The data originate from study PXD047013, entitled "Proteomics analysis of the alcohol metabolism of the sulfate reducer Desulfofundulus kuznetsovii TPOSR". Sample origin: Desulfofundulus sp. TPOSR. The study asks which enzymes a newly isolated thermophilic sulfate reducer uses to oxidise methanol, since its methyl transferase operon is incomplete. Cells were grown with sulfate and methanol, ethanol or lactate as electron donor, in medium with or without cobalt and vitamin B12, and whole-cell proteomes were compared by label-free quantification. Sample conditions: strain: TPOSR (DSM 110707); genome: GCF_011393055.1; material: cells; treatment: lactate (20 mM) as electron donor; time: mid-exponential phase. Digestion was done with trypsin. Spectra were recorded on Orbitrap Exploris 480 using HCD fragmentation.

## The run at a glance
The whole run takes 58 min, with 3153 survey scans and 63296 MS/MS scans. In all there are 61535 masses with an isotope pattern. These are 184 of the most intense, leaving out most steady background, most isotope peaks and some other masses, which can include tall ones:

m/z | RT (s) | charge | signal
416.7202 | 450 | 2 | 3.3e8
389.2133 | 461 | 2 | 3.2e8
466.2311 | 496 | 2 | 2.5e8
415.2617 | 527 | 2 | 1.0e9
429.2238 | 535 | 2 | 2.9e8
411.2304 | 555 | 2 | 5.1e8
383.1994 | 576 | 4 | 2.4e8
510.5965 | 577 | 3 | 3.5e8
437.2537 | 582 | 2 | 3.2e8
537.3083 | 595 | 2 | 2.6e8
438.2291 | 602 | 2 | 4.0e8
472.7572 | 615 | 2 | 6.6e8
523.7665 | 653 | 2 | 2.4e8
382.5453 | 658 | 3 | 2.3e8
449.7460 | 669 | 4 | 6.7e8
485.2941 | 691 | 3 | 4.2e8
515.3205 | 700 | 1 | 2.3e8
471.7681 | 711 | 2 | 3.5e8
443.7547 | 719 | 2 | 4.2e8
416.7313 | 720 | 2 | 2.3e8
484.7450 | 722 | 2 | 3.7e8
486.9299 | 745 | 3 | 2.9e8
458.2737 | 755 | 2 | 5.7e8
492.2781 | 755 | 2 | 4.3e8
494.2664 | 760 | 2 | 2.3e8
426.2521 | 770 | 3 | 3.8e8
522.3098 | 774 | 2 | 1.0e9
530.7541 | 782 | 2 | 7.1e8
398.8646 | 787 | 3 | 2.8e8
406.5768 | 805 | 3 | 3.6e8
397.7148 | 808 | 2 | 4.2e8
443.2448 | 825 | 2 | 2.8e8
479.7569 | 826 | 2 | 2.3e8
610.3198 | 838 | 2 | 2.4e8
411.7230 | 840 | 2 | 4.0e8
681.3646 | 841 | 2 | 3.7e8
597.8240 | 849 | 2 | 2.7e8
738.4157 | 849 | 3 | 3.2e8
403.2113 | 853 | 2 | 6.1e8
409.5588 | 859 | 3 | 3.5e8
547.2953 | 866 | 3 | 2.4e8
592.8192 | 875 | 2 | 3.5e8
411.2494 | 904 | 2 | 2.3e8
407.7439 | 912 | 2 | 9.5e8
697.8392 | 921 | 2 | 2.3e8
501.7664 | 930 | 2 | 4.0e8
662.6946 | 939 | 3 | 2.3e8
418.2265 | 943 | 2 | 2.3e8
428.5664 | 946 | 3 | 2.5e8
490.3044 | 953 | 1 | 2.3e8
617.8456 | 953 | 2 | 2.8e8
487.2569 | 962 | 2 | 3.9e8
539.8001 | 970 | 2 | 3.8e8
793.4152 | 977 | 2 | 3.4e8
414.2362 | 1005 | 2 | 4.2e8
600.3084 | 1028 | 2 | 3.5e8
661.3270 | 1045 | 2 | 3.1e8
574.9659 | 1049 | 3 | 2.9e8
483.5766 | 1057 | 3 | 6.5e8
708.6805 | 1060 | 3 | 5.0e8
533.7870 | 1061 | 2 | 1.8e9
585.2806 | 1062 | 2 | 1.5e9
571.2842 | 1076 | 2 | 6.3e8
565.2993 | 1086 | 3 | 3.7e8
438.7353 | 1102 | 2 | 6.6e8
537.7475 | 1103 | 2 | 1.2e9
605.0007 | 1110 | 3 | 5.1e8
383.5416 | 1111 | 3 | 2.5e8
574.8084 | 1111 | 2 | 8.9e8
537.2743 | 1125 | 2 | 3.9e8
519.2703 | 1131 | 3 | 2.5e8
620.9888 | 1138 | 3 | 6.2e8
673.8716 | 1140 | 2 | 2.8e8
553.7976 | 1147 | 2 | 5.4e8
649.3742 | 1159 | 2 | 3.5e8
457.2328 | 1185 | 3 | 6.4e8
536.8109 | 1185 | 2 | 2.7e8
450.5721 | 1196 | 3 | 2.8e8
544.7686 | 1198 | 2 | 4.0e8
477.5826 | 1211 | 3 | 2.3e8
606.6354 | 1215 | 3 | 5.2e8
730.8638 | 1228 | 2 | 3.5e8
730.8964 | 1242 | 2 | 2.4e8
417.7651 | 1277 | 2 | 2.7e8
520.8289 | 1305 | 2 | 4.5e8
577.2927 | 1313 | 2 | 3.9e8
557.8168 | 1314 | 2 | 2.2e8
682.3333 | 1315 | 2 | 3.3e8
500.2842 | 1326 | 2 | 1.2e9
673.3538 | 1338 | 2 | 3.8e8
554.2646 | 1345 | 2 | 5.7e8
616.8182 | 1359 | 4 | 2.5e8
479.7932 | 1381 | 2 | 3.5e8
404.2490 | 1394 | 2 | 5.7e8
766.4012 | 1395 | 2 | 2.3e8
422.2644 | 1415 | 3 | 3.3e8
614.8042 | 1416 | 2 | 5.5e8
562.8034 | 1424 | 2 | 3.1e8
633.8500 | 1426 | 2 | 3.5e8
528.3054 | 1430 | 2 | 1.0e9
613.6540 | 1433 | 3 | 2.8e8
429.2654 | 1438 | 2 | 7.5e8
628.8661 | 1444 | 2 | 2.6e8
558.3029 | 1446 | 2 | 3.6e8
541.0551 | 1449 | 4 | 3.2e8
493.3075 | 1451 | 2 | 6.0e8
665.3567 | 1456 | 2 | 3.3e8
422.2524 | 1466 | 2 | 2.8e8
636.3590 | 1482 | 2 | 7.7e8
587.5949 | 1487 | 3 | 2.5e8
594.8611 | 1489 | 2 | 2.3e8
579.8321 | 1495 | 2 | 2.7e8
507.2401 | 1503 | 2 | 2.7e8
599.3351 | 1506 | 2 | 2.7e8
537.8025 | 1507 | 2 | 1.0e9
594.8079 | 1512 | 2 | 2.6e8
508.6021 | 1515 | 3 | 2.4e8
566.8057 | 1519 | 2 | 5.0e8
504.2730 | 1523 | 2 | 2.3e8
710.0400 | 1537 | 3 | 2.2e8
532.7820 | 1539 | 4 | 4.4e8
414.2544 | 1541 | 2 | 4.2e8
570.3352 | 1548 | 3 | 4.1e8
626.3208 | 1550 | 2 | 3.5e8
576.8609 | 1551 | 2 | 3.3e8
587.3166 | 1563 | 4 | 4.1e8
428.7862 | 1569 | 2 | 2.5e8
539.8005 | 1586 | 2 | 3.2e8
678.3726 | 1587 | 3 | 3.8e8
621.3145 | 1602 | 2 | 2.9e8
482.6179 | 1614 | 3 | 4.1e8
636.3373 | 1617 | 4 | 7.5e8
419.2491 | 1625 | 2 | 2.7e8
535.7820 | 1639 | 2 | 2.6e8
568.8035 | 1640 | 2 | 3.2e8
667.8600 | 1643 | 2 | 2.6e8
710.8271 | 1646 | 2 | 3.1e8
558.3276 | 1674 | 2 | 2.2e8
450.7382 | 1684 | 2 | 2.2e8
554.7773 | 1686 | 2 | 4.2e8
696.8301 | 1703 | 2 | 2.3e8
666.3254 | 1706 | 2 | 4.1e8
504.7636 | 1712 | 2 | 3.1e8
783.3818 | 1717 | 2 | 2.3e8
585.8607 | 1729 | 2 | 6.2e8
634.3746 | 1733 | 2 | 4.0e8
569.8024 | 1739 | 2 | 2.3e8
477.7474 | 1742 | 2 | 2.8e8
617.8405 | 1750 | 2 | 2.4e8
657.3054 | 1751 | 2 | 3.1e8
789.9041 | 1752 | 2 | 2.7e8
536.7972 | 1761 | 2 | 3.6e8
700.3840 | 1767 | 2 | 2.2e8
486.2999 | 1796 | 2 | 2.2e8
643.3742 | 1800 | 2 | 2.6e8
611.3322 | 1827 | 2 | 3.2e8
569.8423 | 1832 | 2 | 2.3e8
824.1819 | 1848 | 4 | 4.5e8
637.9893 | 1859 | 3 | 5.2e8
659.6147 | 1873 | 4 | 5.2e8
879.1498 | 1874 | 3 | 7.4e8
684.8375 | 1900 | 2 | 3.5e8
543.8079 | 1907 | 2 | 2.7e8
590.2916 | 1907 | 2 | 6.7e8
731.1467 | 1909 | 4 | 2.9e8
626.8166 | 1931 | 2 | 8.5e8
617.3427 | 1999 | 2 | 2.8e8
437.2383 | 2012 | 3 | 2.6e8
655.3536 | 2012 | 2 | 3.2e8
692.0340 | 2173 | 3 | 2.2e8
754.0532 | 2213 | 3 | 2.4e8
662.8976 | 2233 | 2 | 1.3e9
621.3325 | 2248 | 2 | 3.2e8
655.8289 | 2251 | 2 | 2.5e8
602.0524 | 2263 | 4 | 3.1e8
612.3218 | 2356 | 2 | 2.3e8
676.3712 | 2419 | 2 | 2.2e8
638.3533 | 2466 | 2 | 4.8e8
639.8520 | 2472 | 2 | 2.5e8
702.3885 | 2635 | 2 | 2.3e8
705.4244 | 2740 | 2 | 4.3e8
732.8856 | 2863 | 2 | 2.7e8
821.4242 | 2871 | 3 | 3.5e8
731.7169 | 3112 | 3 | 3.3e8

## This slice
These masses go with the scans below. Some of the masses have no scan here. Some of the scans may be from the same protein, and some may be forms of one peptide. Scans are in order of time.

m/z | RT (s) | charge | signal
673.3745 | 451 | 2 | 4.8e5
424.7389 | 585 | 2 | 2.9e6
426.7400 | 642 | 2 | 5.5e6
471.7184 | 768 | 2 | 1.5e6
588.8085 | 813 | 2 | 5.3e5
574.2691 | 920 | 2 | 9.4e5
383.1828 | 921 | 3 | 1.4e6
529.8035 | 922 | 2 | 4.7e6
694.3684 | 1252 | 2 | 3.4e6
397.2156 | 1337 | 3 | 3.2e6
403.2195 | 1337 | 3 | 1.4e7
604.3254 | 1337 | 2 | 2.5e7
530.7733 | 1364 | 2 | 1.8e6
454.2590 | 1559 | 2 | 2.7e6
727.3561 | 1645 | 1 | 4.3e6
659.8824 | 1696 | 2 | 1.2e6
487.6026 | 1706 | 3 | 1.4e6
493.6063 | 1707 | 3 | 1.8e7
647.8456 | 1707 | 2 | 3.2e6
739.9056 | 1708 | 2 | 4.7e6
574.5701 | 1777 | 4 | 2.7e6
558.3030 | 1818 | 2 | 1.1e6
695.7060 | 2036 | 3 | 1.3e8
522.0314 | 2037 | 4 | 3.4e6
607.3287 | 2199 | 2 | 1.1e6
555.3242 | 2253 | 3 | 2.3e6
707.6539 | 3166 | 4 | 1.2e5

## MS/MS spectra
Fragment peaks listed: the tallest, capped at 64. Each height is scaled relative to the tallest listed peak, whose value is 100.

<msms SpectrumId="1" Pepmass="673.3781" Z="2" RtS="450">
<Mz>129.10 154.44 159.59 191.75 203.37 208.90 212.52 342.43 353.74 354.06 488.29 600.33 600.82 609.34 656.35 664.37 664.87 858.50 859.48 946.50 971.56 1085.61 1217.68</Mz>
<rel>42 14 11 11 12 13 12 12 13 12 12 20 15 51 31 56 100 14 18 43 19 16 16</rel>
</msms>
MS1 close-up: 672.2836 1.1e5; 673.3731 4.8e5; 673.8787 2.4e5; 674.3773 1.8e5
Peak assignments: {"488.29": "y(4)", "859.48": "y(8)", "946.50": "y(9)", "609.34": "y(12)^2", "971.56": "b(10)", "1085.61": "b(11)", "600.33": "b(12)^2", "129.10": "y(1)-H2O", "600.82": "y(12)-NH3^2", "664.87": "precursor-NH3^2"}
Proposed sequence: KGTISGKGELNNK
Assignment confidence: secure
Lower-ranked matches: none close
Protein: Phosphoribosylaminoimidazole-succinocarboxamide synthase (purC, A0A1M6IVI9, Desulfofundulus thermosubterraneus)

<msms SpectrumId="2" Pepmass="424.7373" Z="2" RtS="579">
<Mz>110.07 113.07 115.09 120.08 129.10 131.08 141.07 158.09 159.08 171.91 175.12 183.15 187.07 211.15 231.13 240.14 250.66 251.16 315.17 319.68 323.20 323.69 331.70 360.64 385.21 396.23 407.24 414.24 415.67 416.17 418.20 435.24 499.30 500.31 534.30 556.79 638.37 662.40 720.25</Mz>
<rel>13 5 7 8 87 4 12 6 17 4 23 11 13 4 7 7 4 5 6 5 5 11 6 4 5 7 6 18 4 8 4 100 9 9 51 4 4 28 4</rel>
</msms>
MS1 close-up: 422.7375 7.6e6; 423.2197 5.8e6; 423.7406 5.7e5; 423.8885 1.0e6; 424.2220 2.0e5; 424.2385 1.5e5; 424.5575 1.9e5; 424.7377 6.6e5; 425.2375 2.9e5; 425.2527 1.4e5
Peak assignments: {"175.12": "y(1)", "435.24": "y(3)", "534.30": "y(4)", "662.40": "y(5)", "331.70": "y(5)^2", "396.23": "y(6)^2", "187.07": "b(2)", "315.17": "b(3)", "414.24": "b(4)", "158.09": "y(1)-NH3", "418.20": "y(3)-NH3", "323.20": "y(5)-NH3^2", "159.08": "a(2)"}
Proposed sequence: GEKVPYR
Assignment confidence: secure
Lower-ranked matches: none close
Protein: Uncharacterized protein (SAMN02745219_00138, A0A1M6AGE7, Desulfofundulus thermosubterraneus)

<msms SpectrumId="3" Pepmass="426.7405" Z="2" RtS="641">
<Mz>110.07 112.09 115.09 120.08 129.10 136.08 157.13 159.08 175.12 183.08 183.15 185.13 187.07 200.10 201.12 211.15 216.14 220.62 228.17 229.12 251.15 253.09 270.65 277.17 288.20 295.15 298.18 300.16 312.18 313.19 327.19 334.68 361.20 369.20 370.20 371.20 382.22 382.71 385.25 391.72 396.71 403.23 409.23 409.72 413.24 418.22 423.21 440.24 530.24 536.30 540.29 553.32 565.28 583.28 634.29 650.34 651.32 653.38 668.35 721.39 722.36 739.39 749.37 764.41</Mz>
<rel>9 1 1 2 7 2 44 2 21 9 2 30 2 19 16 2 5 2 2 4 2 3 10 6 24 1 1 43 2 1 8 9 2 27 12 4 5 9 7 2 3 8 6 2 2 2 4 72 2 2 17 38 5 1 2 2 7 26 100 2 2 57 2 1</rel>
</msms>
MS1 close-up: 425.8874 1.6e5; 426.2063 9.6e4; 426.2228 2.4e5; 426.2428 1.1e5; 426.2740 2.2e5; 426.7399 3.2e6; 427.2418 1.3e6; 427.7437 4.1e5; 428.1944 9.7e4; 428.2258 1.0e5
Peak assignments: {"175.12": "y(1)", "312.18": "y(2)", "369.20": "y(3)", "440.24": "y(4)", "220.62": "y(4)^2", "553.32": "y(5)", "277.17": "y(5)^2", "668.35": "y(6)", "334.68": "y(6)^2", "739.39": "y(7)", "370.20": "y(7)^2", "185.13": "b(2)", "300.16": "b(3)", "413.24": "b(4)", "295.15": "y(2)-NH3", "423.21": "y(4)-NH3", "650.34": "y(6)-H2O", "651.32": "y(6)-NH3", "722.36": "y(7)-NH3", "157.13": "a(2)", "385.25": "a(4)", "418.22": "precursor-NH3^2", "159.08": "internal-AD-CO", "187.07": "internal-AD", "201.12": "internal-DI-CO", "229.12": "internal-DI", "371.20": "internal-ADIA", "110.07": "imm H", "112.09": "imm R-NH3"}
Proposed sequence: LADIAGHR
Assignment confidence: secure
Lower-ranked matches: none close
Protein: DNA repair protein RecN (SAMN02745219_02221, A0A1M6I6M8, Desulfofundulus thermosubterraneus)

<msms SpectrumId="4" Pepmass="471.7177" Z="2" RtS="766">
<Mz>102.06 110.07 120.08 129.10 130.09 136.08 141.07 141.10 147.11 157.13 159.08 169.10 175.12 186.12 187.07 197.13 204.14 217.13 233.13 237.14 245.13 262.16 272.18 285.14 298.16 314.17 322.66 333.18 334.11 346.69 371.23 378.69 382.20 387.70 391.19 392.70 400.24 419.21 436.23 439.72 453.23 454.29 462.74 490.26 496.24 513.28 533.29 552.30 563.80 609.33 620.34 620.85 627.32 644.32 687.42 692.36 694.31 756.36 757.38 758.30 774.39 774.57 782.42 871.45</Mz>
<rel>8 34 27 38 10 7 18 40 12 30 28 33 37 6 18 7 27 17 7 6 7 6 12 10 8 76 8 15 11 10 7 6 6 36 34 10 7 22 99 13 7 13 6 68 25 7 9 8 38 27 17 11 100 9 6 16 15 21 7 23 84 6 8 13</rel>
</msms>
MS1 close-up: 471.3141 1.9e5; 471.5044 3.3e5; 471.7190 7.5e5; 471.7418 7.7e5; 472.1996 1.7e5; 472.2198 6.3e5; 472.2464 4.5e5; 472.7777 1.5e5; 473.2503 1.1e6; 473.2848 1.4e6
Peak assignments: {"147.11": "y(1)", "204.14": "y(2)", "333.18": "y(3)", "496.24": "y(4)", "609.33": "y(5)", "756.36": "y(6)", "378.69": "y(6)^2", "187.07": "b(2)", "334.11": "b(3)", "129.10": "y(1)-H2O", "130.09": "y(1)-NH3", "186.12": "y(2)-H2O", "692.36": "y(6)-CH4SO", "159.08": "a(2)", "439.72": "precursor-CH4SO^2", "102.06": "imm E", "136.08": "imm Y"}
Proposed sequence: GEM[Oxidation]LYEGK
Assignment confidence: probable
Lower-ranked matches: none close
Protein: Phosphoribosylaminoimidazole-succinocarboxamide synthase (purC, A0A1M6IVI9, Desulfofundulus thermosubterraneus)

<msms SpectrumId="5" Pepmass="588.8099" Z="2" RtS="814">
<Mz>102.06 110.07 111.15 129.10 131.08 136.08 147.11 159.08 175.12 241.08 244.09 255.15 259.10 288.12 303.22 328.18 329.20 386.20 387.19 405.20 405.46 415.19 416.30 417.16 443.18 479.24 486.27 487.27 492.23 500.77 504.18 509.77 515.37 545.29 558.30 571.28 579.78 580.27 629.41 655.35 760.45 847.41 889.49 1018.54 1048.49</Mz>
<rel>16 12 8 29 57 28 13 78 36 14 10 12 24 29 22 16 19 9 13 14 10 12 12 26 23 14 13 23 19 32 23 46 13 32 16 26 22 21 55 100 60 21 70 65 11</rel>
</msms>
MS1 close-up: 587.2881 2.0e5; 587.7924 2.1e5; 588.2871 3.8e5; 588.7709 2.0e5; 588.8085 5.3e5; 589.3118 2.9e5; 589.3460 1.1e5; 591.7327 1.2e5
Peak assignments: {"147.11": "y(1)", "303.22": "y(2)", "416.30": "y(3)", "515.37": "y(4)", "629.41": "y(5)", "760.45": "y(6)", "889.49": "y(7)", "1018.54": "y(8)", "509.77": "y(8)^2", "545.29": "y(9)^2", "159.08": "b(2)", "288.12": "b(3)", "417.16": "b(4)", "129.10": "y(1)-H2O", "500.77": "y(8)-H2O^2", "131.08": "a(2)", "241.08": "internal-EE-H2O", "259.10": "internal-EE", "504.18": "internal-EEMN", "102.06": "imm E"}
Proposed sequence: SAEEMNVIRK
Assignment confidence: secure
Lower-ranked matches: none close
Protein: Phosphoribosylaminoimidazole-succinocarboxamide synthase (purC, A0A1M6IVI9, Desulfofundulus thermosubterraneus)

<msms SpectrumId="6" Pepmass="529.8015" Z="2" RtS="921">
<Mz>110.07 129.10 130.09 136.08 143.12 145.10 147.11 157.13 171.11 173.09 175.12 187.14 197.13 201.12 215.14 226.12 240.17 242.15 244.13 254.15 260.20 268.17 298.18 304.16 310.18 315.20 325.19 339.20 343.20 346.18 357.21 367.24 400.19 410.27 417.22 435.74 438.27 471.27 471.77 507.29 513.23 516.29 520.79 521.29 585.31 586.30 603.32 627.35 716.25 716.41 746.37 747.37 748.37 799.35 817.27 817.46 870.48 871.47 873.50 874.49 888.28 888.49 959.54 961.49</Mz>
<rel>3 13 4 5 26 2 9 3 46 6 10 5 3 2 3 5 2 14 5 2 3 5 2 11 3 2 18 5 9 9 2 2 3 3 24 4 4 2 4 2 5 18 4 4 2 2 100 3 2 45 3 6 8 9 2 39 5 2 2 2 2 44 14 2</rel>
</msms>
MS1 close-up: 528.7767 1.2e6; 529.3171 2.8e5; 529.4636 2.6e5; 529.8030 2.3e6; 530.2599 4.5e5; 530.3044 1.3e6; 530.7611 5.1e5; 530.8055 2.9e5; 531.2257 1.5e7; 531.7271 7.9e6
Peak assignments: {"175.12": "y(1)", "346.18": "y(3)", "417.22": "y(4)", "516.29": "y(5)", "603.32": "y(6)", "716.41": "y(7)", "817.46": "y(8)", "888.49": "y(9)", "959.54": "y(10)", "171.11": "b(2)", "242.15": "b(3)", "343.20": "b(4)", "400.19": "y(4)-NH3", "586.30": "y(6)-NH3", "870.48": "y(9)-H2O", "871.47": "y(9)-NH3", "435.74": "y(9)-H2O^2", "471.27": "y(10)-H2O^2", "325.19": "b(4)-H2O", "438.27": "b(5)-H2O", "143.12": "a(2)", "315.20": "a(4)", "521.29": "precursor-NH3^2", "145.10": "internal-AT-CO", "173.09": "internal-AT", "187.14": "internal-TI-CO", "197.13": "internal-TI-H2O", "201.12": "internal-IS", "215.14": "internal-TI", "226.12": "internal-AAT-H2O", "244.13": "internal-AAT", "357.21": "internal-AATI"}
Proposed sequence: VAATISVAGNR
Assignment confidence: secure
Lower-ranked matches: none close
Protein: Multimeric flavodoxin WrbA (SAMN02745219_00671, A0A1M6CGB7, Desulfofundulus thermosubterraneus)

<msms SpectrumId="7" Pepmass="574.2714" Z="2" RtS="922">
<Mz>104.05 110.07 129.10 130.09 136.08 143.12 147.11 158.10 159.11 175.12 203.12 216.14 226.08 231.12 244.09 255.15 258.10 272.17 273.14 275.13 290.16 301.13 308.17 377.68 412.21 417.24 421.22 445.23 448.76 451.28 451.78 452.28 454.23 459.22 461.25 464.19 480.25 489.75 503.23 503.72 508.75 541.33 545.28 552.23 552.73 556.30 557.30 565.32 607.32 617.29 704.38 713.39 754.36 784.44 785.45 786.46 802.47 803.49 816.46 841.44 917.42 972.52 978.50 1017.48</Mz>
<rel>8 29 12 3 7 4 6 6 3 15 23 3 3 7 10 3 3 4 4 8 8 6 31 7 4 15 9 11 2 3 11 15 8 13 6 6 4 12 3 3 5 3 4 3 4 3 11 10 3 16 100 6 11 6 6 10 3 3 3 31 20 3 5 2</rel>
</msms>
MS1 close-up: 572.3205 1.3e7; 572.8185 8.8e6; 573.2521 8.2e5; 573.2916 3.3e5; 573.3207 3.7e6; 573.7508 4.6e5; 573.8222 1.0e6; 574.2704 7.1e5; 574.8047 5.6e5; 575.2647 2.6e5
Peak assignments: {"147.11": "y(1)", "454.23": "y(4)", "617.29": "y(5)", "754.36": "y(6)", "377.68": "y(6)^2", "917.42": "y(7)", "459.22": "y(7)^2", "508.75": "y(8)^2", "231.12": "b(2)", "129.10": "y(1)-H2O", "130.09": "y(1)-NH3", "216.14": "y(2)-H2O", "203.12": "a(2)", "464.19": "internal-YHY", "104.05": "imm M", "110.07": "imm H", "136.08": "imm Y"}
Proposed sequence: MVYHYYGSK
Assignment confidence: probable
Lower-ranked matches: none close
Protein: Transcriptional regulator, TetR family (SAMN02745219_02154, A0A1M6HZK8, Desulfofundulus thermosubterraneus)

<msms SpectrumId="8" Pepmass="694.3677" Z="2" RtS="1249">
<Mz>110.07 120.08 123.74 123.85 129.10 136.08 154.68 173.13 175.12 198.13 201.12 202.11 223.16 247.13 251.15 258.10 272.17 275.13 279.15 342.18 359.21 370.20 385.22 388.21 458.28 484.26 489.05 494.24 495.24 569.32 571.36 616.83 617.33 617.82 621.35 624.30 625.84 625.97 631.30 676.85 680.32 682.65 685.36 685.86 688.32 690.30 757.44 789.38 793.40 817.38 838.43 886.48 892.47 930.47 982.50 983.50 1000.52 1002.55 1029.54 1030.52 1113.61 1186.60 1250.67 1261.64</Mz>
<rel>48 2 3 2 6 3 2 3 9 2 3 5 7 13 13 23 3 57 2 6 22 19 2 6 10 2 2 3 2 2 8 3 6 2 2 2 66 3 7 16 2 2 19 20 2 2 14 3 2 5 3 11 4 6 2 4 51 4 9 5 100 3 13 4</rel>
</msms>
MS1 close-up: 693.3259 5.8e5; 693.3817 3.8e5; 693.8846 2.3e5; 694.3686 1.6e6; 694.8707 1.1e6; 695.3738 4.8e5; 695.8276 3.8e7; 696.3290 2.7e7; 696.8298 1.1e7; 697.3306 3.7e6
Peak assignments: {"175.12": "y(1)", "359.21": "y(3)", "458.28": "y(4)", "571.36": "y(5)", "757.44": "y(6)", "886.48": "y(7)", "1000.52": "y(8)", "1113.61": "y(9)", "1250.67": "y(10)", "625.84": "y(10)^2", "275.13": "b(2)", "388.21": "b(3)", "631.30": "b(5)", "817.38": "b(6)", "930.47": "b(7)", "1029.54": "b(8)", "342.18": "y(3)-NH3", "983.50": "y(8)-NH3", "616.83": "y(10)-H2O^2", "617.33": "y(10)-NH3^2", "370.20": "b(3)-H2O", "247.13": "a(2)", "789.38": "a(6)", "685.36": "precursor-H2O^2", "685.86": "precursor-NH3^2", "223.16": "internal-HL-CO", "251.15": "internal-HL", "110.07": "imm H"}
Proposed sequence: HHLNEWIVPSR
Assignment confidence: secure
Lower-ranked matches: none close
Protein: Multimeric flavodoxin WrbA (SAMN02745219_00671, A0A1M6CGB7, Desulfofundulus thermosubterraneus)

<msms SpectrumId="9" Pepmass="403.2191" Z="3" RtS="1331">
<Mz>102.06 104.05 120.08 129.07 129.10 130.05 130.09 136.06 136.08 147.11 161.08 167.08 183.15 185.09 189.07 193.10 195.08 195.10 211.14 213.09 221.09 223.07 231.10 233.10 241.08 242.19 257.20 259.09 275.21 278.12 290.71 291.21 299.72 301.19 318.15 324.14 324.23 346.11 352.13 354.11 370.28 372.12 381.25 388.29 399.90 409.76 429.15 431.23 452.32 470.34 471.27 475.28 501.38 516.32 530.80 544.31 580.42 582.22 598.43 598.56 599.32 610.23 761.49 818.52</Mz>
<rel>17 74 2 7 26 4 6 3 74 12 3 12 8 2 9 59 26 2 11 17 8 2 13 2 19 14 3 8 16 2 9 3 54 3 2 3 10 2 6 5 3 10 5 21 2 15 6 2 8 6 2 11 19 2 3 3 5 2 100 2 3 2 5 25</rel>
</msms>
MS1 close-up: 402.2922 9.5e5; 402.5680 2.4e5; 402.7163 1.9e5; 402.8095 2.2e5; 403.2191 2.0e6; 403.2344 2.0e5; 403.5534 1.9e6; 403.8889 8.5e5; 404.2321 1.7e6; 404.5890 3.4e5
Peak assignments: {"147.11": "y(1)", "275.21": "y(2)", "388.29": "y(3)", "501.38": "y(4)", "598.43": "y(5)", "299.72": "y(5)^2", "761.49": "y(6)", "381.25": "y(6)^2", "818.52": "y(7)", "409.76": "y(7)^2", "475.28": "y(8)^2", "259.09": "b(2)", "129.10": "y(1)-H2O", "130.09": "y(1)-NH3", "257.20": "y(2)-H2O", "370.28": "y(3)-H2O", "530.80": "y(9)-H2O^2", "241.08": "b(2)-H2O", "372.12": "b(3)-H2O", "429.15": "b(4)-H2O", "102.06": "a(1)", "231.10": "a(2)", "161.08": "internal-MG-CO", "183.15": "internal-PL-CO", "189.07": "internal-MG", "193.10": "internal-GY-CO", "211.14": "internal-PL", "221.09": "internal-GY", "242.19": "internal-LK", "324.23": "internal-PLL", "352.13": "internal-MGY", "431.23": "internal-GYPL", "452.32": "internal-PLLK", "104.05": "imm M", "136.08": "imm Y"}
Proposed sequence: EEMGYPLLKK
Assignment confidence: secure
Lower-ranked matches: none close
Protein: Glycine--tRNA ligase alpha subunit (glyQ, A0A1M6A5V3, Desulfofundulus thermosubterraneus)

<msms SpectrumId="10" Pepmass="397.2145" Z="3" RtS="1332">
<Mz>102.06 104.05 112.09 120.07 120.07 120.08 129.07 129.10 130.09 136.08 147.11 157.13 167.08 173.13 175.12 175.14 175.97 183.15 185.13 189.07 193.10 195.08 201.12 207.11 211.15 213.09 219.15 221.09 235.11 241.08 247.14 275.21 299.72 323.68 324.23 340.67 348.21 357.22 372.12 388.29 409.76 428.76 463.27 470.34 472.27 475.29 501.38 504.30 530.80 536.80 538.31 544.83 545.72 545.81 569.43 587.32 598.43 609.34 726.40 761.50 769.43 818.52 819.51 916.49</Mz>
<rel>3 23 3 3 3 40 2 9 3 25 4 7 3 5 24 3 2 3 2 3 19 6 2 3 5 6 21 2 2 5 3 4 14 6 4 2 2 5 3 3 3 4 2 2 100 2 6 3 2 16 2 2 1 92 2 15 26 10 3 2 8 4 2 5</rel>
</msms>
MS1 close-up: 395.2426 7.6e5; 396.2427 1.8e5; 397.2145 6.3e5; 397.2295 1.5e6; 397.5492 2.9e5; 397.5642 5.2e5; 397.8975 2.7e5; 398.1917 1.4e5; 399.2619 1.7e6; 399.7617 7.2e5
Compared with scan 9, this peptide measures about 18.01 Da lighter. Shared peaks include that scan's y(3), y(4), y(5), y(5)^2, y(6), y(7), y(7)^2 and y(8)^2. Moved by the same mass: scan 9's b(2) to 241.08.
Peak assignments: {"147.11": "y(1)", "275.21": "y(2)", "388.29": "y(3)", "501.38": "y(4)", "598.43": "y(5)", "299.72": "y(5)^2", "761.50": "y(6)", "818.52": "y(7)", "409.76": "y(7)^2", "475.29": "y(8)^2", "530.80": "y(9)^2", "241.08": "b(2)", "372.12": "b(3)", "129.10": "y(1)-H2O", "130.09": "y(1)-NH3", "102.06": "a(1)", "213.09": "a(2)", "324.23": "internal-PLL", "104.05": "imm M", "136.08": "imm Y"}
Proposed sequence: EE[Dehydrated]MGYPLLKK
Assignment confidence: favoured
Lower-ranked matches: E[Dehydrated]EMGYPLLKK [outside chance]
Protein: Glycine--tRNA ligase alpha subunit (glyQ, A0A1M6A5V3, Desulfofundulus thermosubterraneus)

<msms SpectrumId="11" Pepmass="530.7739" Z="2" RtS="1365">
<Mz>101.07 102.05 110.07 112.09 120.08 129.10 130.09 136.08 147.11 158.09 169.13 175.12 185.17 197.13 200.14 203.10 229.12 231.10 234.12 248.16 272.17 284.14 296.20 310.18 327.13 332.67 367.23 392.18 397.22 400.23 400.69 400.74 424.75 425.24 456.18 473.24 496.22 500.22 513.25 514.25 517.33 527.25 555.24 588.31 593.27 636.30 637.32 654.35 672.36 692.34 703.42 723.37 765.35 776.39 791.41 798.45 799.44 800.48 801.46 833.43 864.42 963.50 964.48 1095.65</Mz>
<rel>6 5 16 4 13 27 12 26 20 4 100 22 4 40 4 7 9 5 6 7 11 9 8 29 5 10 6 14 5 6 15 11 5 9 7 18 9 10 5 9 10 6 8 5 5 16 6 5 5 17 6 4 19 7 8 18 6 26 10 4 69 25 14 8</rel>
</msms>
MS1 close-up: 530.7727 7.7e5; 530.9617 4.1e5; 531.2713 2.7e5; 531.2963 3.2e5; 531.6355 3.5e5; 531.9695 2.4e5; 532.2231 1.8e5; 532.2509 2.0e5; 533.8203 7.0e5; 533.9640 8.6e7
Peak assignments: {"147.11": "y(1)", "310.18": "y(2)", "473.24": "y(3)", "636.30": "y(4)", "765.35": "y(5)", "864.42": "y(6)", "963.50": "y(7)", "197.13": "b(2)", "296.20": "b(3)", "425.24": "b(4)", "588.31": "b(5)", "129.10": "y(1)-H2O", "130.09": "y(1)-NH3", "169.13": "a(2)", "229.12": "internal-VE", "327.13": "internal-YY", "392.18": "internal-VEY", "456.18": "internal-EYY", "555.24": "internal-VEYY", "102.05": "imm E", "136.08": "imm Y"}
Proposed sequence: PVVEYYYK
Assignment confidence: secure
Lower-ranked matches: none close
Protein: Phosphoribosylaminoimidazole-succinocarboxamide synthase (purC, A0A1M6IVI9, Desulfofundulus thermosubterraneus)

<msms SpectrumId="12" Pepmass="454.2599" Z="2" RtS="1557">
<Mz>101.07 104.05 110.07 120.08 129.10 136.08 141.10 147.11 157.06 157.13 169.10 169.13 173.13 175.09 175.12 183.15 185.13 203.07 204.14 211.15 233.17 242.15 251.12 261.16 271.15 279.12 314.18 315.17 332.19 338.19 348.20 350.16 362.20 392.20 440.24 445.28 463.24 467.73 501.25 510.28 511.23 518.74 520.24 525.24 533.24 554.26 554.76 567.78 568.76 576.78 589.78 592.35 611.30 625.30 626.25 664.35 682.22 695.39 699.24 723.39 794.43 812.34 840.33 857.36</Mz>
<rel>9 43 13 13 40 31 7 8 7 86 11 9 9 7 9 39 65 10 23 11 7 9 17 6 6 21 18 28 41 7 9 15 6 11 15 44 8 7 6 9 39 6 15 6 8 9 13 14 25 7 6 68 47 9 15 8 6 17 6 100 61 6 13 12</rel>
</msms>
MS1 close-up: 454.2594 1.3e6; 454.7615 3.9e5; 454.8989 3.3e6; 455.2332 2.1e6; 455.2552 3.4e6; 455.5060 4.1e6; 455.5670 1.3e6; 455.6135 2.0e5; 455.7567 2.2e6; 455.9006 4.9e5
Peak assignments: {"147.11": "y(1)", "204.14": "y(2)", "332.19": "y(3)", "445.28": "y(4)", "592.35": "y(5)", "723.39": "y(6)", "362.20": "y(6)^2", "794.43": "y(7)", "185.13": "b(2)", "463.24": "b(4)", "129.10": "y(1)-H2O", "314.18": "y(3)-H2O", "315.17": "y(3)-NH3", "157.13": "a(2)", "233.17": "internal-FI-CO", "242.15": "internal-IQ", "251.12": "internal-MF-CO", "261.16": "internal-FI", "279.12": "internal-MF", "350.16": "internal-AMF", "392.20": "internal-MFI", "101.07": "imm Q", "104.05": "imm M", "120.08": "imm F"}
Proposed sequence: LAMFIQGK
Assignment confidence: secure
Lower-ranked matches: none close
Protein: Glycine--tRNA ligase alpha subunit (glyQ, A0A1M6A5V3, Desulfofundulus thermosubterraneus)

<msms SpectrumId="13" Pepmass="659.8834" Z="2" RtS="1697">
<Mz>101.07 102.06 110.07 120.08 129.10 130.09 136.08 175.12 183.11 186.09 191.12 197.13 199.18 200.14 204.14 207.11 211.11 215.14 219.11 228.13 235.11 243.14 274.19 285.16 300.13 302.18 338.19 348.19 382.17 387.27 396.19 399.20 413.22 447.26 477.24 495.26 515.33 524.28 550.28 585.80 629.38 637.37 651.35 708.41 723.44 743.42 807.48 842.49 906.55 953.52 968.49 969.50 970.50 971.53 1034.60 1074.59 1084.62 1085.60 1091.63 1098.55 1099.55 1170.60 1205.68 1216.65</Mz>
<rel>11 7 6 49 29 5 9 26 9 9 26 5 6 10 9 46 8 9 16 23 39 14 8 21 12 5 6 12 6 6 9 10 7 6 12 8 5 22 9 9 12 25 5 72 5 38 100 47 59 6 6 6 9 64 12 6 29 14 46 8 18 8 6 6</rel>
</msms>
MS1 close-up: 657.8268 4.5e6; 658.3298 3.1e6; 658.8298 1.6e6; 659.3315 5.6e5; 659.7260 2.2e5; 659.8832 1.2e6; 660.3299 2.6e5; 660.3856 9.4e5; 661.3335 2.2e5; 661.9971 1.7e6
Peak assignments: {"175.12": "y(1)", "338.19": "y(2)", "524.28": "y(4)", "637.37": "y(5)", "708.41": "y(6)", "807.48": "y(7)", "906.55": "y(8)", "1034.60": "y(9)", "1091.63": "y(10)", "1205.68": "y(11)", "228.13": "b(2)", "285.16": "b(3)", "413.22": "b(4)", "1074.59": "y(10)-NH3", "211.11": "b(2)-NH3", "396.19": "b(4)-NH3", "495.26": "b(5)-NH3", "200.14": "a(2)", "186.09": "internal-GQ", "300.13": "internal-NGQ", "399.20": "internal-NGQV", "101.07": "imm Q", "136.08": "imm Y"}
Proposed sequence: LNGQVVALSVYR
Assignment confidence: secure
Lower-ranked matches: none close
Protein: DNA repair protein RecN (SAMN02745219_02221, A0A1M6I6M8, Desulfofundulus thermosubterraneus)

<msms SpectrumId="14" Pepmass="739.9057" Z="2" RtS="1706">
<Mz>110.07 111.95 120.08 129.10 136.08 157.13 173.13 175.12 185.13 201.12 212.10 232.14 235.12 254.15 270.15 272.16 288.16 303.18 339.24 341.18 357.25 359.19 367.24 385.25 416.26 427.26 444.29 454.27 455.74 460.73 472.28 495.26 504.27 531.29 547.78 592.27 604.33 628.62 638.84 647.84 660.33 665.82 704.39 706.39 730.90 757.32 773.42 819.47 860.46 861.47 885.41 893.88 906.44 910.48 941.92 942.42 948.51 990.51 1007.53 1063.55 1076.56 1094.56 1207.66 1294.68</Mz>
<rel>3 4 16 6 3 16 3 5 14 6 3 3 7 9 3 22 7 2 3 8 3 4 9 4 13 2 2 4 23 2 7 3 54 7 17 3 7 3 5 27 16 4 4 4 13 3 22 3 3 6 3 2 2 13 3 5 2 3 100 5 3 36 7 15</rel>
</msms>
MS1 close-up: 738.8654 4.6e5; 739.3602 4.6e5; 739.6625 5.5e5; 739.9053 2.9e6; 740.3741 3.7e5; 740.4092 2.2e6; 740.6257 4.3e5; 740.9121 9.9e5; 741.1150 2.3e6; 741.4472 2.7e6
Peak assignments: {"175.12": "y(1)", "232.14": "y(2)", "303.18": "y(3)", "416.26": "y(4)", "531.29": "y(5)", "660.33": "y(6)", "773.42": "y(7)", "910.48": "y(8)", "455.74": "y(8)^2", "1007.53": "y(9)", "504.27": "y(9)^2", "1094.56": "y(10)", "547.78": "y(10)^2", "1207.66": "y(11)", "604.33": "y(11)^2", "1294.68": "y(12)", "647.84": "y(12)^2", "704.39": "y(13)^2", "185.13": "b(2)", "272.16": "b(3)", "385.25": "b(4)", "472.28": "b(5)", "706.39": "b(7)", "819.47": "b(8)", "948.51": "b(9)", "1063.55": "b(10)", "990.51": "y(9)-NH3", "495.26": "y(9)-H2O^2", "1076.56": "y(10)-H2O", "638.84": "y(12)-H2O^2", "254.15": "b(3)-H2O", "367.24": "b(4)-H2O", "454.27": "b(5)-H2O", "157.13": "a(2)", "357.25": "a(4)", "444.29": "a(5)", "730.90": "precursor-H2O^2", "173.13": "internal-LS-CO", "201.12": "internal-LS", "235.12": "internal-PH", "270.15": "internal-SLS-H2O", "288.16": "internal-SLS", "592.27": "internal-PHLED", "110.07": "imm H"}
Proposed sequence: ALSLSPHLEDLAGR
Assignment confidence: secure
Lower-ranked matches: none close
Protein: Multimeric flavodoxin WrbA (SAMN02745219_00671, A0A1M6CGB7, Desulfofundulus thermosubterraneus)

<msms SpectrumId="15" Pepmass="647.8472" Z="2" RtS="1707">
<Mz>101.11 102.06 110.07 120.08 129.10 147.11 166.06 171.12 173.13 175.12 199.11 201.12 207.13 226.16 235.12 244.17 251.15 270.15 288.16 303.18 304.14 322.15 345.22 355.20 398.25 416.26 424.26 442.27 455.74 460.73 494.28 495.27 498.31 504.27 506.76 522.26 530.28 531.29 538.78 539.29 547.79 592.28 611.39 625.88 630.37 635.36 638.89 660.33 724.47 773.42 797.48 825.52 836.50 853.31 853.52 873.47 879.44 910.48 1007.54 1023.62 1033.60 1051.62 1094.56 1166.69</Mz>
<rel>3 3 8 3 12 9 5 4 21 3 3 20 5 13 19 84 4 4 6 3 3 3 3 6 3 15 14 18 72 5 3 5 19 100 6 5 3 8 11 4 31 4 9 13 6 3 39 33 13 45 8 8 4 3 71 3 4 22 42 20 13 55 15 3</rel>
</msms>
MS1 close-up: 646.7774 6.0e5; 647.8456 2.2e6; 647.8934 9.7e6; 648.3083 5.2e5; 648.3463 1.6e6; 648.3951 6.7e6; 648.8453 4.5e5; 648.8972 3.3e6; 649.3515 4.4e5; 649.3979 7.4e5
Compared with scan 14, the neutral mass is about 184.12 Da lighter. The two peak together, so the shorter may have broken off the longer in the ion source. The peaks in common include scan 14's y(5), y(6), y(7), y(8), y(8)^2, y(9)^2, y(10) and y(10)^2. Moved by the same mass: that scan's b(4) to 201.12 (b(2) here), b(5) to 288.16 (b(3) here), b(7) to 522.26 (b(5) here).
Peak assignments: {"175.12": "y(1)", "303.18": "y(3)", "416.26": "y(4)", "531.29": "y(5)", "660.33": "y(6)", "773.42": "y(7)", "910.48": "y(8)", "455.74": "y(8)^2", "504.27": "y(9)^2", "1094.56": "y(10)", "547.79": "y(10)^2", "201.12": "b(2)", "288.16": "b(3)", "522.26": "b(5)", "322.15": "y(6)-NH3^2", "538.78": "y(10)-H2O^2", "270.15": "b(3)-H2O", "173.13": "a(2)", "207.13": "internal-PH-CO", "235.12": "internal-PH", "102.06": "imm E", "110.07": "imm H"}
Proposed sequence: SLSPHLEDLAGR
Assignment confidence: secure
Lower-ranked matches: none close
Protein: Multimeric flavodoxin WrbA (SAMN02745219_00671, A0A1M6CGB7, Desulfofundulus thermosubterraneus)

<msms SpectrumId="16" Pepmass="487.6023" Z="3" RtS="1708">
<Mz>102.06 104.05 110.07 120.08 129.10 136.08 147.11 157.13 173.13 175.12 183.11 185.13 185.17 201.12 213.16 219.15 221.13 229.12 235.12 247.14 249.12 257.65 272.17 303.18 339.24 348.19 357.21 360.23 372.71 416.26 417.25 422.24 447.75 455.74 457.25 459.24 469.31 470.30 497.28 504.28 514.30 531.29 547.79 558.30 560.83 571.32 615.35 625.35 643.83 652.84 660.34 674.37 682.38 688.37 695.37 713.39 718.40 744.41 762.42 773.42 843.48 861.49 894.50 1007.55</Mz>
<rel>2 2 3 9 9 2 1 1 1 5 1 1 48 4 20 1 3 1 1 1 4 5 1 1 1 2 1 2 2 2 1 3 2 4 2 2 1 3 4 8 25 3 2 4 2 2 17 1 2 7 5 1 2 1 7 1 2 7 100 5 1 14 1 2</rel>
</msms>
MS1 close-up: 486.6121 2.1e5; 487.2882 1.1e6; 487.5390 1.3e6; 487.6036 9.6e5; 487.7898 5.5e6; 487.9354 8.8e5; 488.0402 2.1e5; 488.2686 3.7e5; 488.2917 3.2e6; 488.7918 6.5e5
Peak assignments: {"175.12": "y(1)", "303.18": "y(3)", "416.26": "y(4)", "531.29": "y(5)", "660.34": "y(6)", "773.42": "y(7)", "455.74": "y(8)^2", "1007.55": "y(9)", "504.28": "y(9)^2", "547.79": "y(10)^2", "185.13": "b(2)", "157.13": "a(2)", "102.06": "imm E", "110.07": "imm H"}
Proposed sequence: ALS[Dehydrated]LSPHLEDLAGR
Assignment confidence: outside chance
Lower-ranked matches: none close
Protein: Multimeric flavodoxin WrbA (SAMN02745219_00671, A0A1M6CGB7, Desulfofundulus thermosubterraneus), if the peptide is right

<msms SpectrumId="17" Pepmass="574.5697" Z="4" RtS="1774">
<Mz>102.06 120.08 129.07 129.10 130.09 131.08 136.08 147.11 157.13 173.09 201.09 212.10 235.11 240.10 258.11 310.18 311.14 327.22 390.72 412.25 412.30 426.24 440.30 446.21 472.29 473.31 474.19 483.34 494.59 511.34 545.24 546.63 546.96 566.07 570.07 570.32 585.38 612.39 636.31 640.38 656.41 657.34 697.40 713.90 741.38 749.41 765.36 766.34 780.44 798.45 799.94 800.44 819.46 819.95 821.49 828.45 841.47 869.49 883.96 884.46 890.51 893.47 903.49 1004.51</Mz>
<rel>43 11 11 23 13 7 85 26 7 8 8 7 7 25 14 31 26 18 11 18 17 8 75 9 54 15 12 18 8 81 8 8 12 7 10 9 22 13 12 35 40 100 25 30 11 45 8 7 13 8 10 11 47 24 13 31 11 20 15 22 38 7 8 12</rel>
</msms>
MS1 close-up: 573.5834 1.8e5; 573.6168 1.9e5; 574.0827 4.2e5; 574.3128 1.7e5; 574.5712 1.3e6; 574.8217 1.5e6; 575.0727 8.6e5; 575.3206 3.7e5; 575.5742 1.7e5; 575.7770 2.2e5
Compared with scan 11, this peptide measures about 1234.72 Da heavier. Recurring here: that scan's y(1), y(2) and y(4).
Peak assignments: {"147.11": "y(1)", "310.18": "y(2)", "636.31": "y(4)", "749.41": "y(12)^2", "799.94": "y(13)^2", "828.45": "y(14)^2", "327.22": "b(3)", "440.30": "b(4)", "511.34": "b(5)", "640.38": "b(6)", "697.40": "b(7)", "798.45": "b(8)", "869.49": "b(9)", "129.10": "y(1)-H2O", "130.09": "y(1)-NH3", "883.96": "y(15)-H2O^2", "884.46": "y(15)-NH3^2", "780.44": "b(8)-H2O", "390.72": "b(8)-H2O^2", "426.24": "b(9)-H2O^2", "821.49": "b(16)-H2O^2", "483.34": "a(5)", "612.39": "a(6)", "570.07": "precursor-H2O^4", "570.32": "precursor-NH3^4", "173.09": "internal-TA", "201.09": "internal-AE", "240.10": "internal-AEG-H2O", "258.11": "internal-AEG", "102.06": "imm E", "136.08": "imm Y", "800.44": "y(13)^2 M+1"}
Proposed sequence: RLGLAEGTALPRPVVEYYYK
Assignment confidence: secure
Lower-ranked matches: none close
Protein: Phosphoribosylaminoimidazole-succinocarboxamide synthase (purC, A0A1M6IVI9, Desulfofundulus thermosubterraneus)

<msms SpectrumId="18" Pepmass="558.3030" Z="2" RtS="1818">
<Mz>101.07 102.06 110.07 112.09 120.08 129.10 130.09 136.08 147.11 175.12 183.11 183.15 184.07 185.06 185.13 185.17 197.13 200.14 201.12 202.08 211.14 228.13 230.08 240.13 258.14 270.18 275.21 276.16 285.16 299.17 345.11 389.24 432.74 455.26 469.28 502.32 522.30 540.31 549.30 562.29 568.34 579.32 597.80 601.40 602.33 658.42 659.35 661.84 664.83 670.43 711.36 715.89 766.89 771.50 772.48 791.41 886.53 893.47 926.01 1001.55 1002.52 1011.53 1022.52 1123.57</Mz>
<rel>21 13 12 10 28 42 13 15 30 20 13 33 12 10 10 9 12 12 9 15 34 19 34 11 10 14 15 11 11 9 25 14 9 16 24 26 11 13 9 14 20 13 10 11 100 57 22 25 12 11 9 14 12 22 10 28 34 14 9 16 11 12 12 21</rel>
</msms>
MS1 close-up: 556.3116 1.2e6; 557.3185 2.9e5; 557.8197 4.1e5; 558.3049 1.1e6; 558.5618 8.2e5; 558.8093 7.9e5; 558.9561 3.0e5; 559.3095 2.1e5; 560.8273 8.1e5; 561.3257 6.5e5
Peak assignments: {"147.11": "y(1)", "276.16": "y(2)", "389.24": "y(3)", "502.32": "y(4)", "601.40": "y(5)", "658.42": "y(6)", "771.50": "y(7)", "886.53": "y(8)", "1001.55": "y(9)", "230.08": "b(2)", "345.11": "b(3)", "129.10": "y(1)-H2O", "130.09": "y(1)-NH3", "258.14": "y(2)-H2O", "202.08": "a(2)", "549.30": "precursor-H2O^2", "270.18": "internal-LGV", "102.06": "imm E"}
Proposed sequence: NDDLGVLLEK
Assignment confidence: secure
Lower-ranked matches: none close
Protein: Multimeric flavodoxin WrbA (SAMN02745219_00671, A0A1M6CGB7, Desulfofundulus thermosubterraneus)
Further peaks fit a co-eluting peptide: LAGGVAVIQVGAATETEMKEKK [z=4] - b(2) 185.13, y(2) 275.21, b(4) 299.17, b(6) 469.28, y(7) 893.47, y(8) 1022.52, y(9) 1123.57

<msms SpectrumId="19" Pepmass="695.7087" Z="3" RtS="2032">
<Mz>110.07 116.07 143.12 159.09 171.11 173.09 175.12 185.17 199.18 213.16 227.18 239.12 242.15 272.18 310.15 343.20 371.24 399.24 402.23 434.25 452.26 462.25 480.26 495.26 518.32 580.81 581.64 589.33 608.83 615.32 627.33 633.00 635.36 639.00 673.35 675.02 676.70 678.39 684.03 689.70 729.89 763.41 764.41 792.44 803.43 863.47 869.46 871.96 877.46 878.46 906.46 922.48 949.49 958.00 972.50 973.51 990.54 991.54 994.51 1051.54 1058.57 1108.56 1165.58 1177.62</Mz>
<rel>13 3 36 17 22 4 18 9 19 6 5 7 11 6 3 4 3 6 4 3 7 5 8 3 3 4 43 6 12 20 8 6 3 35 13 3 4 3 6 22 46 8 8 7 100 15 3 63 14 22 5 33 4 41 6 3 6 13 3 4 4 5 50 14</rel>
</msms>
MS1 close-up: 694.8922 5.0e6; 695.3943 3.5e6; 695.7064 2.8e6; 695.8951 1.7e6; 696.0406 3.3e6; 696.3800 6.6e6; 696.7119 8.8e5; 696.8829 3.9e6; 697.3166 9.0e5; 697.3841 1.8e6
Peak assignments: none
Proposed sequence: no reliable match

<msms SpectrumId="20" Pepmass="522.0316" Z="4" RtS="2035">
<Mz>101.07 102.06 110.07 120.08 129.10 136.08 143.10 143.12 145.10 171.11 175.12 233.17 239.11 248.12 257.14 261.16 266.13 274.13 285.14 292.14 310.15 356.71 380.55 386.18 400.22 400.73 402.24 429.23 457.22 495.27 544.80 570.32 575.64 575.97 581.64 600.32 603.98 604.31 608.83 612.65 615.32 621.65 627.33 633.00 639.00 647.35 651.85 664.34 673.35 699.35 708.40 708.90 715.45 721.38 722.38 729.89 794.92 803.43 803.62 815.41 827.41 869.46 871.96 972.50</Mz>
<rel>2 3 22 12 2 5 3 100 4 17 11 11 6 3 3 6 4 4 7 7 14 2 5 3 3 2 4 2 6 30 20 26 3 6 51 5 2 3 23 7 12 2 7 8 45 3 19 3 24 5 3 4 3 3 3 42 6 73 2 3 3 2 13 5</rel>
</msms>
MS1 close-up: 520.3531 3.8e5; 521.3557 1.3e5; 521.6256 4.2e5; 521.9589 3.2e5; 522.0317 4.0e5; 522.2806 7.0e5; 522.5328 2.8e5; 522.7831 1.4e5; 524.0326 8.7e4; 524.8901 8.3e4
Peak assignments: none
Proposed sequence: unidentified

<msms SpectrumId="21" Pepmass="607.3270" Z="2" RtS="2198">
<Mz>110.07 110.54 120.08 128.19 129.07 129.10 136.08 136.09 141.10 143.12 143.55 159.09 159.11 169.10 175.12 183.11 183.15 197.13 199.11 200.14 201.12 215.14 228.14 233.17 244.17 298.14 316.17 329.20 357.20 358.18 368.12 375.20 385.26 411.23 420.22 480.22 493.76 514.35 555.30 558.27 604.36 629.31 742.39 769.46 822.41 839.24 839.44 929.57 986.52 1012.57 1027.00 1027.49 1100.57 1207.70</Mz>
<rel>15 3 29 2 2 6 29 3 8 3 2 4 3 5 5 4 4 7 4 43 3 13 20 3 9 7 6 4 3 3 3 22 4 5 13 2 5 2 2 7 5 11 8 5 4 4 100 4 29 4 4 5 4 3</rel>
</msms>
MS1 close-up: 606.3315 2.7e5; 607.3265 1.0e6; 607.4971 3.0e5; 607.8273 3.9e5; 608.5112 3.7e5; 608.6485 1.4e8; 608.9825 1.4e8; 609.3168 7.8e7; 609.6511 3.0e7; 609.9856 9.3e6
Peak assignments: {"175.12": "y(1)", "558.27": "y(4)", "629.31": "y(5)", "742.39": "y(6)", "839.44": "y(7)", "420.22": "y(7)^2", "986.52": "y(8)", "493.76": "y(8)^2", "228.14": "b(2)", "375.20": "b(3)", "357.20": "b(3)-H2O", "358.18": "b(3)-NH3", "200.14": "a(2)", "120.08": "imm F", "136.08": "imm Y"}
Proposed sequence: NLFPLAYGYR
Assignment confidence: secure
Lower-ranked matches: none close
Protein: Multimeric flavodoxin WrbA (SAMN02745219_00671, A0A1M6CGB7, Desulfofundulus thermosubterraneus)

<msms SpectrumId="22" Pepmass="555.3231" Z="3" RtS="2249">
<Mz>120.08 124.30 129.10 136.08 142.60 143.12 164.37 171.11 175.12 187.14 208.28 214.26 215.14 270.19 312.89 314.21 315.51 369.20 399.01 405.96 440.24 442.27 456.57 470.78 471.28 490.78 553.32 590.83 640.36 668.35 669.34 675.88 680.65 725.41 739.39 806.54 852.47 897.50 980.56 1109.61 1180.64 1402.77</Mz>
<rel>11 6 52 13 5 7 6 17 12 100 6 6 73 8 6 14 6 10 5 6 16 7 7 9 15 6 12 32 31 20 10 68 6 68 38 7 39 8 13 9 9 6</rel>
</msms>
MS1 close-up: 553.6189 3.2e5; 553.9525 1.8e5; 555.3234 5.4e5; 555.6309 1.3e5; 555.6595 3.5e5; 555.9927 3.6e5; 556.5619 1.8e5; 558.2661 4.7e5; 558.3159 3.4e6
Compared with scan 3, this peptide measures about 811.48 Da heavier. The peaks in common include scan 3's y(1), y(3), y(4), y(5), y(6) and y(7).
Peak assignments: {"175.12": "y(1)", "369.20": "y(3)", "440.24": "y(4)", "553.32": "y(5)", "668.35": "y(6)", "739.39": "y(7)", "852.47": "y(8)", "980.56": "y(9)", "490.78": "y(9)^2", "1109.61": "y(10)", "1180.64": "y(11)", "590.83": "y(11)^2", "640.36": "y(12)^2", "675.88": "y(13)^2", "725.41": "y(14)^2", "215.14": "b(2)", "314.21": "b(3)", "187.14": "a(2)", "143.12": "internal-VA-CO", "171.11": "internal-VA", "270.19": "internal-VAV", "442.27": "internal-AEKL"}
Proposed sequence: TLVAVAEKLADIAGHR
Assignment confidence: secure
Lower-ranked matches: none close
Protein: DNA repair protein RecN (SAMN02745219_02221, A0A1M6I6M8, Desulfofundulus thermosubterraneus)

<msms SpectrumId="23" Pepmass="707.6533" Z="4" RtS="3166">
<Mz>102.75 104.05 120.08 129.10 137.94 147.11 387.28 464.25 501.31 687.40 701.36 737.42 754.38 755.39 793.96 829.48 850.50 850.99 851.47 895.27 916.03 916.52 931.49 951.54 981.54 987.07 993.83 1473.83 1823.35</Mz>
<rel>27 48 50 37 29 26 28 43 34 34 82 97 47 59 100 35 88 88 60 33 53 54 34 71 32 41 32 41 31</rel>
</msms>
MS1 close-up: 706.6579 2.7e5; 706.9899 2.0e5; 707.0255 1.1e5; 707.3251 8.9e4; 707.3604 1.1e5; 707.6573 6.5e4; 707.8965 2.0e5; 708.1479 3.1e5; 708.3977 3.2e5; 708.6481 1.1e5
Peak assignments: none
Proposed sequence: no peptide assigned

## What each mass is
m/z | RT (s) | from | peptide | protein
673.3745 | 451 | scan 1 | KGTISGKGELNNK | purC
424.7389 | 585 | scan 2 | GEKVPYR | Uncharacterized protein (A0A1M6AGE7)
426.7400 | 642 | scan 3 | LADIAGHR | DNA repair protein RecN (A0A1M6I6M8)
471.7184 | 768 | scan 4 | GEM[Oxidation]LYEGK | purC
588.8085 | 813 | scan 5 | SAEEMNVIRK | purC
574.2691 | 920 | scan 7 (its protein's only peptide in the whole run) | MVYHYYGSK | Transcriptional regulator, TetR family (A0A1M6HZK8) (rests on one peptide)
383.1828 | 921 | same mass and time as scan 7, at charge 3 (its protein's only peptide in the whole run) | MVYHYYGSK | Transcriptional regulator, TetR family (A0A1M6HZK8) (rests on one peptide)
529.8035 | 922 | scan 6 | VAATISVAGNR | Multimeric flavodoxin WrbA (A0A1M6CGB7)
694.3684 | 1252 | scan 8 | HHLNEWIVPSR | Multimeric flavodoxin WrbA (A0A1M6CGB7)
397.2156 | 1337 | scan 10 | EE[Dehydrated]MGYPLLKK (site uncertain) | glyQ
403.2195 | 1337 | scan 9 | EEMGYPLLKK | glyQ
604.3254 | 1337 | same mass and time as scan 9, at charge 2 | EEMGYPLLKK | glyQ
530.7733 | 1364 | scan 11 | PVVEYYYK | purC
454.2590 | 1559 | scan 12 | LAMFIQGK | glyQ
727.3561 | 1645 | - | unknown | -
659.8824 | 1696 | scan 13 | LNGQVVALSVYR | DNA repair protein RecN (A0A1M6I6M8)
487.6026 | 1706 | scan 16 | ALS[Dehydrated]LSPHLEDLAGR (only a guess) | Multimeric flavodoxin WrbA (A0A1M6CGB7), if the peptide is right
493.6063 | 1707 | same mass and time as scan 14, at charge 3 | ALSLSPHLEDLAGR | Multimeric flavodoxin WrbA (A0A1M6CGB7)
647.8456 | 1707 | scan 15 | SLSPHLEDLAGR | Multimeric flavodoxin WrbA (A0A1M6CGB7)
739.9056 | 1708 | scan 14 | ALSLSPHLEDLAGR | Multimeric flavodoxin WrbA (A0A1M6CGB7)
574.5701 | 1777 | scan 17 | RLGLAEGTALPRPVVEYYYK | purC
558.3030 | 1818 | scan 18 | NDDLGVLLEK | Multimeric flavodoxin WrbA (A0A1M6CGB7)
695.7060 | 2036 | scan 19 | unknown | -
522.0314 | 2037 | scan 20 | unknown | -
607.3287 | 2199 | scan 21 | NLFPLAYGYR | Multimeric flavodoxin WrbA (A0A1M6CGB7)
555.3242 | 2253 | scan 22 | TLVAVAEKLADIAGHR | DNA repair protein RecN (A0A1M6I6M8)
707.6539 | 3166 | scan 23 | unknown | -

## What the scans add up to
- Scans 1, 4, 5, 11 and 17: 5 peptides of Phosphoribosylaminoimidazole-succinocarboxamide synthase (purC, A0A1M6IVI9, Desulfofundulus thermosubterraneus). These scans cover residues 4-11, 40-52, 104-123 and 144-153 of its 234 residues.
- Scans 3, 13 and 22: 3 peptides of DNA repair protein RecN (SAMN02745219_02221, A0A1M6I6M8, Desulfofundulus thermosubterraneus). These scans cover residues 109-120 and 472-487 of its 563 residues.
- Scans 6, 8, 14, 15, 18 and 21: 6 peptides of Multimeric flavodoxin WrbA (SAMN02745219_00671, A0A1M6CGB7, Desulfofundulus thermosubterraneus). These scans cover residues 64-73, 102-115, 118-128, 139-148 and 253-263 of its 282 residues. Scan 16 may belong here too.
- Scans 9, 10 and 12: 2 peptides of Glycine--tRNA ligase alpha subunit (glyQ, A0A1M6A5V3, Desulfofundulus thermosubterraneus). These scans cover residues 164-171 and 280-289 of its 289 residues.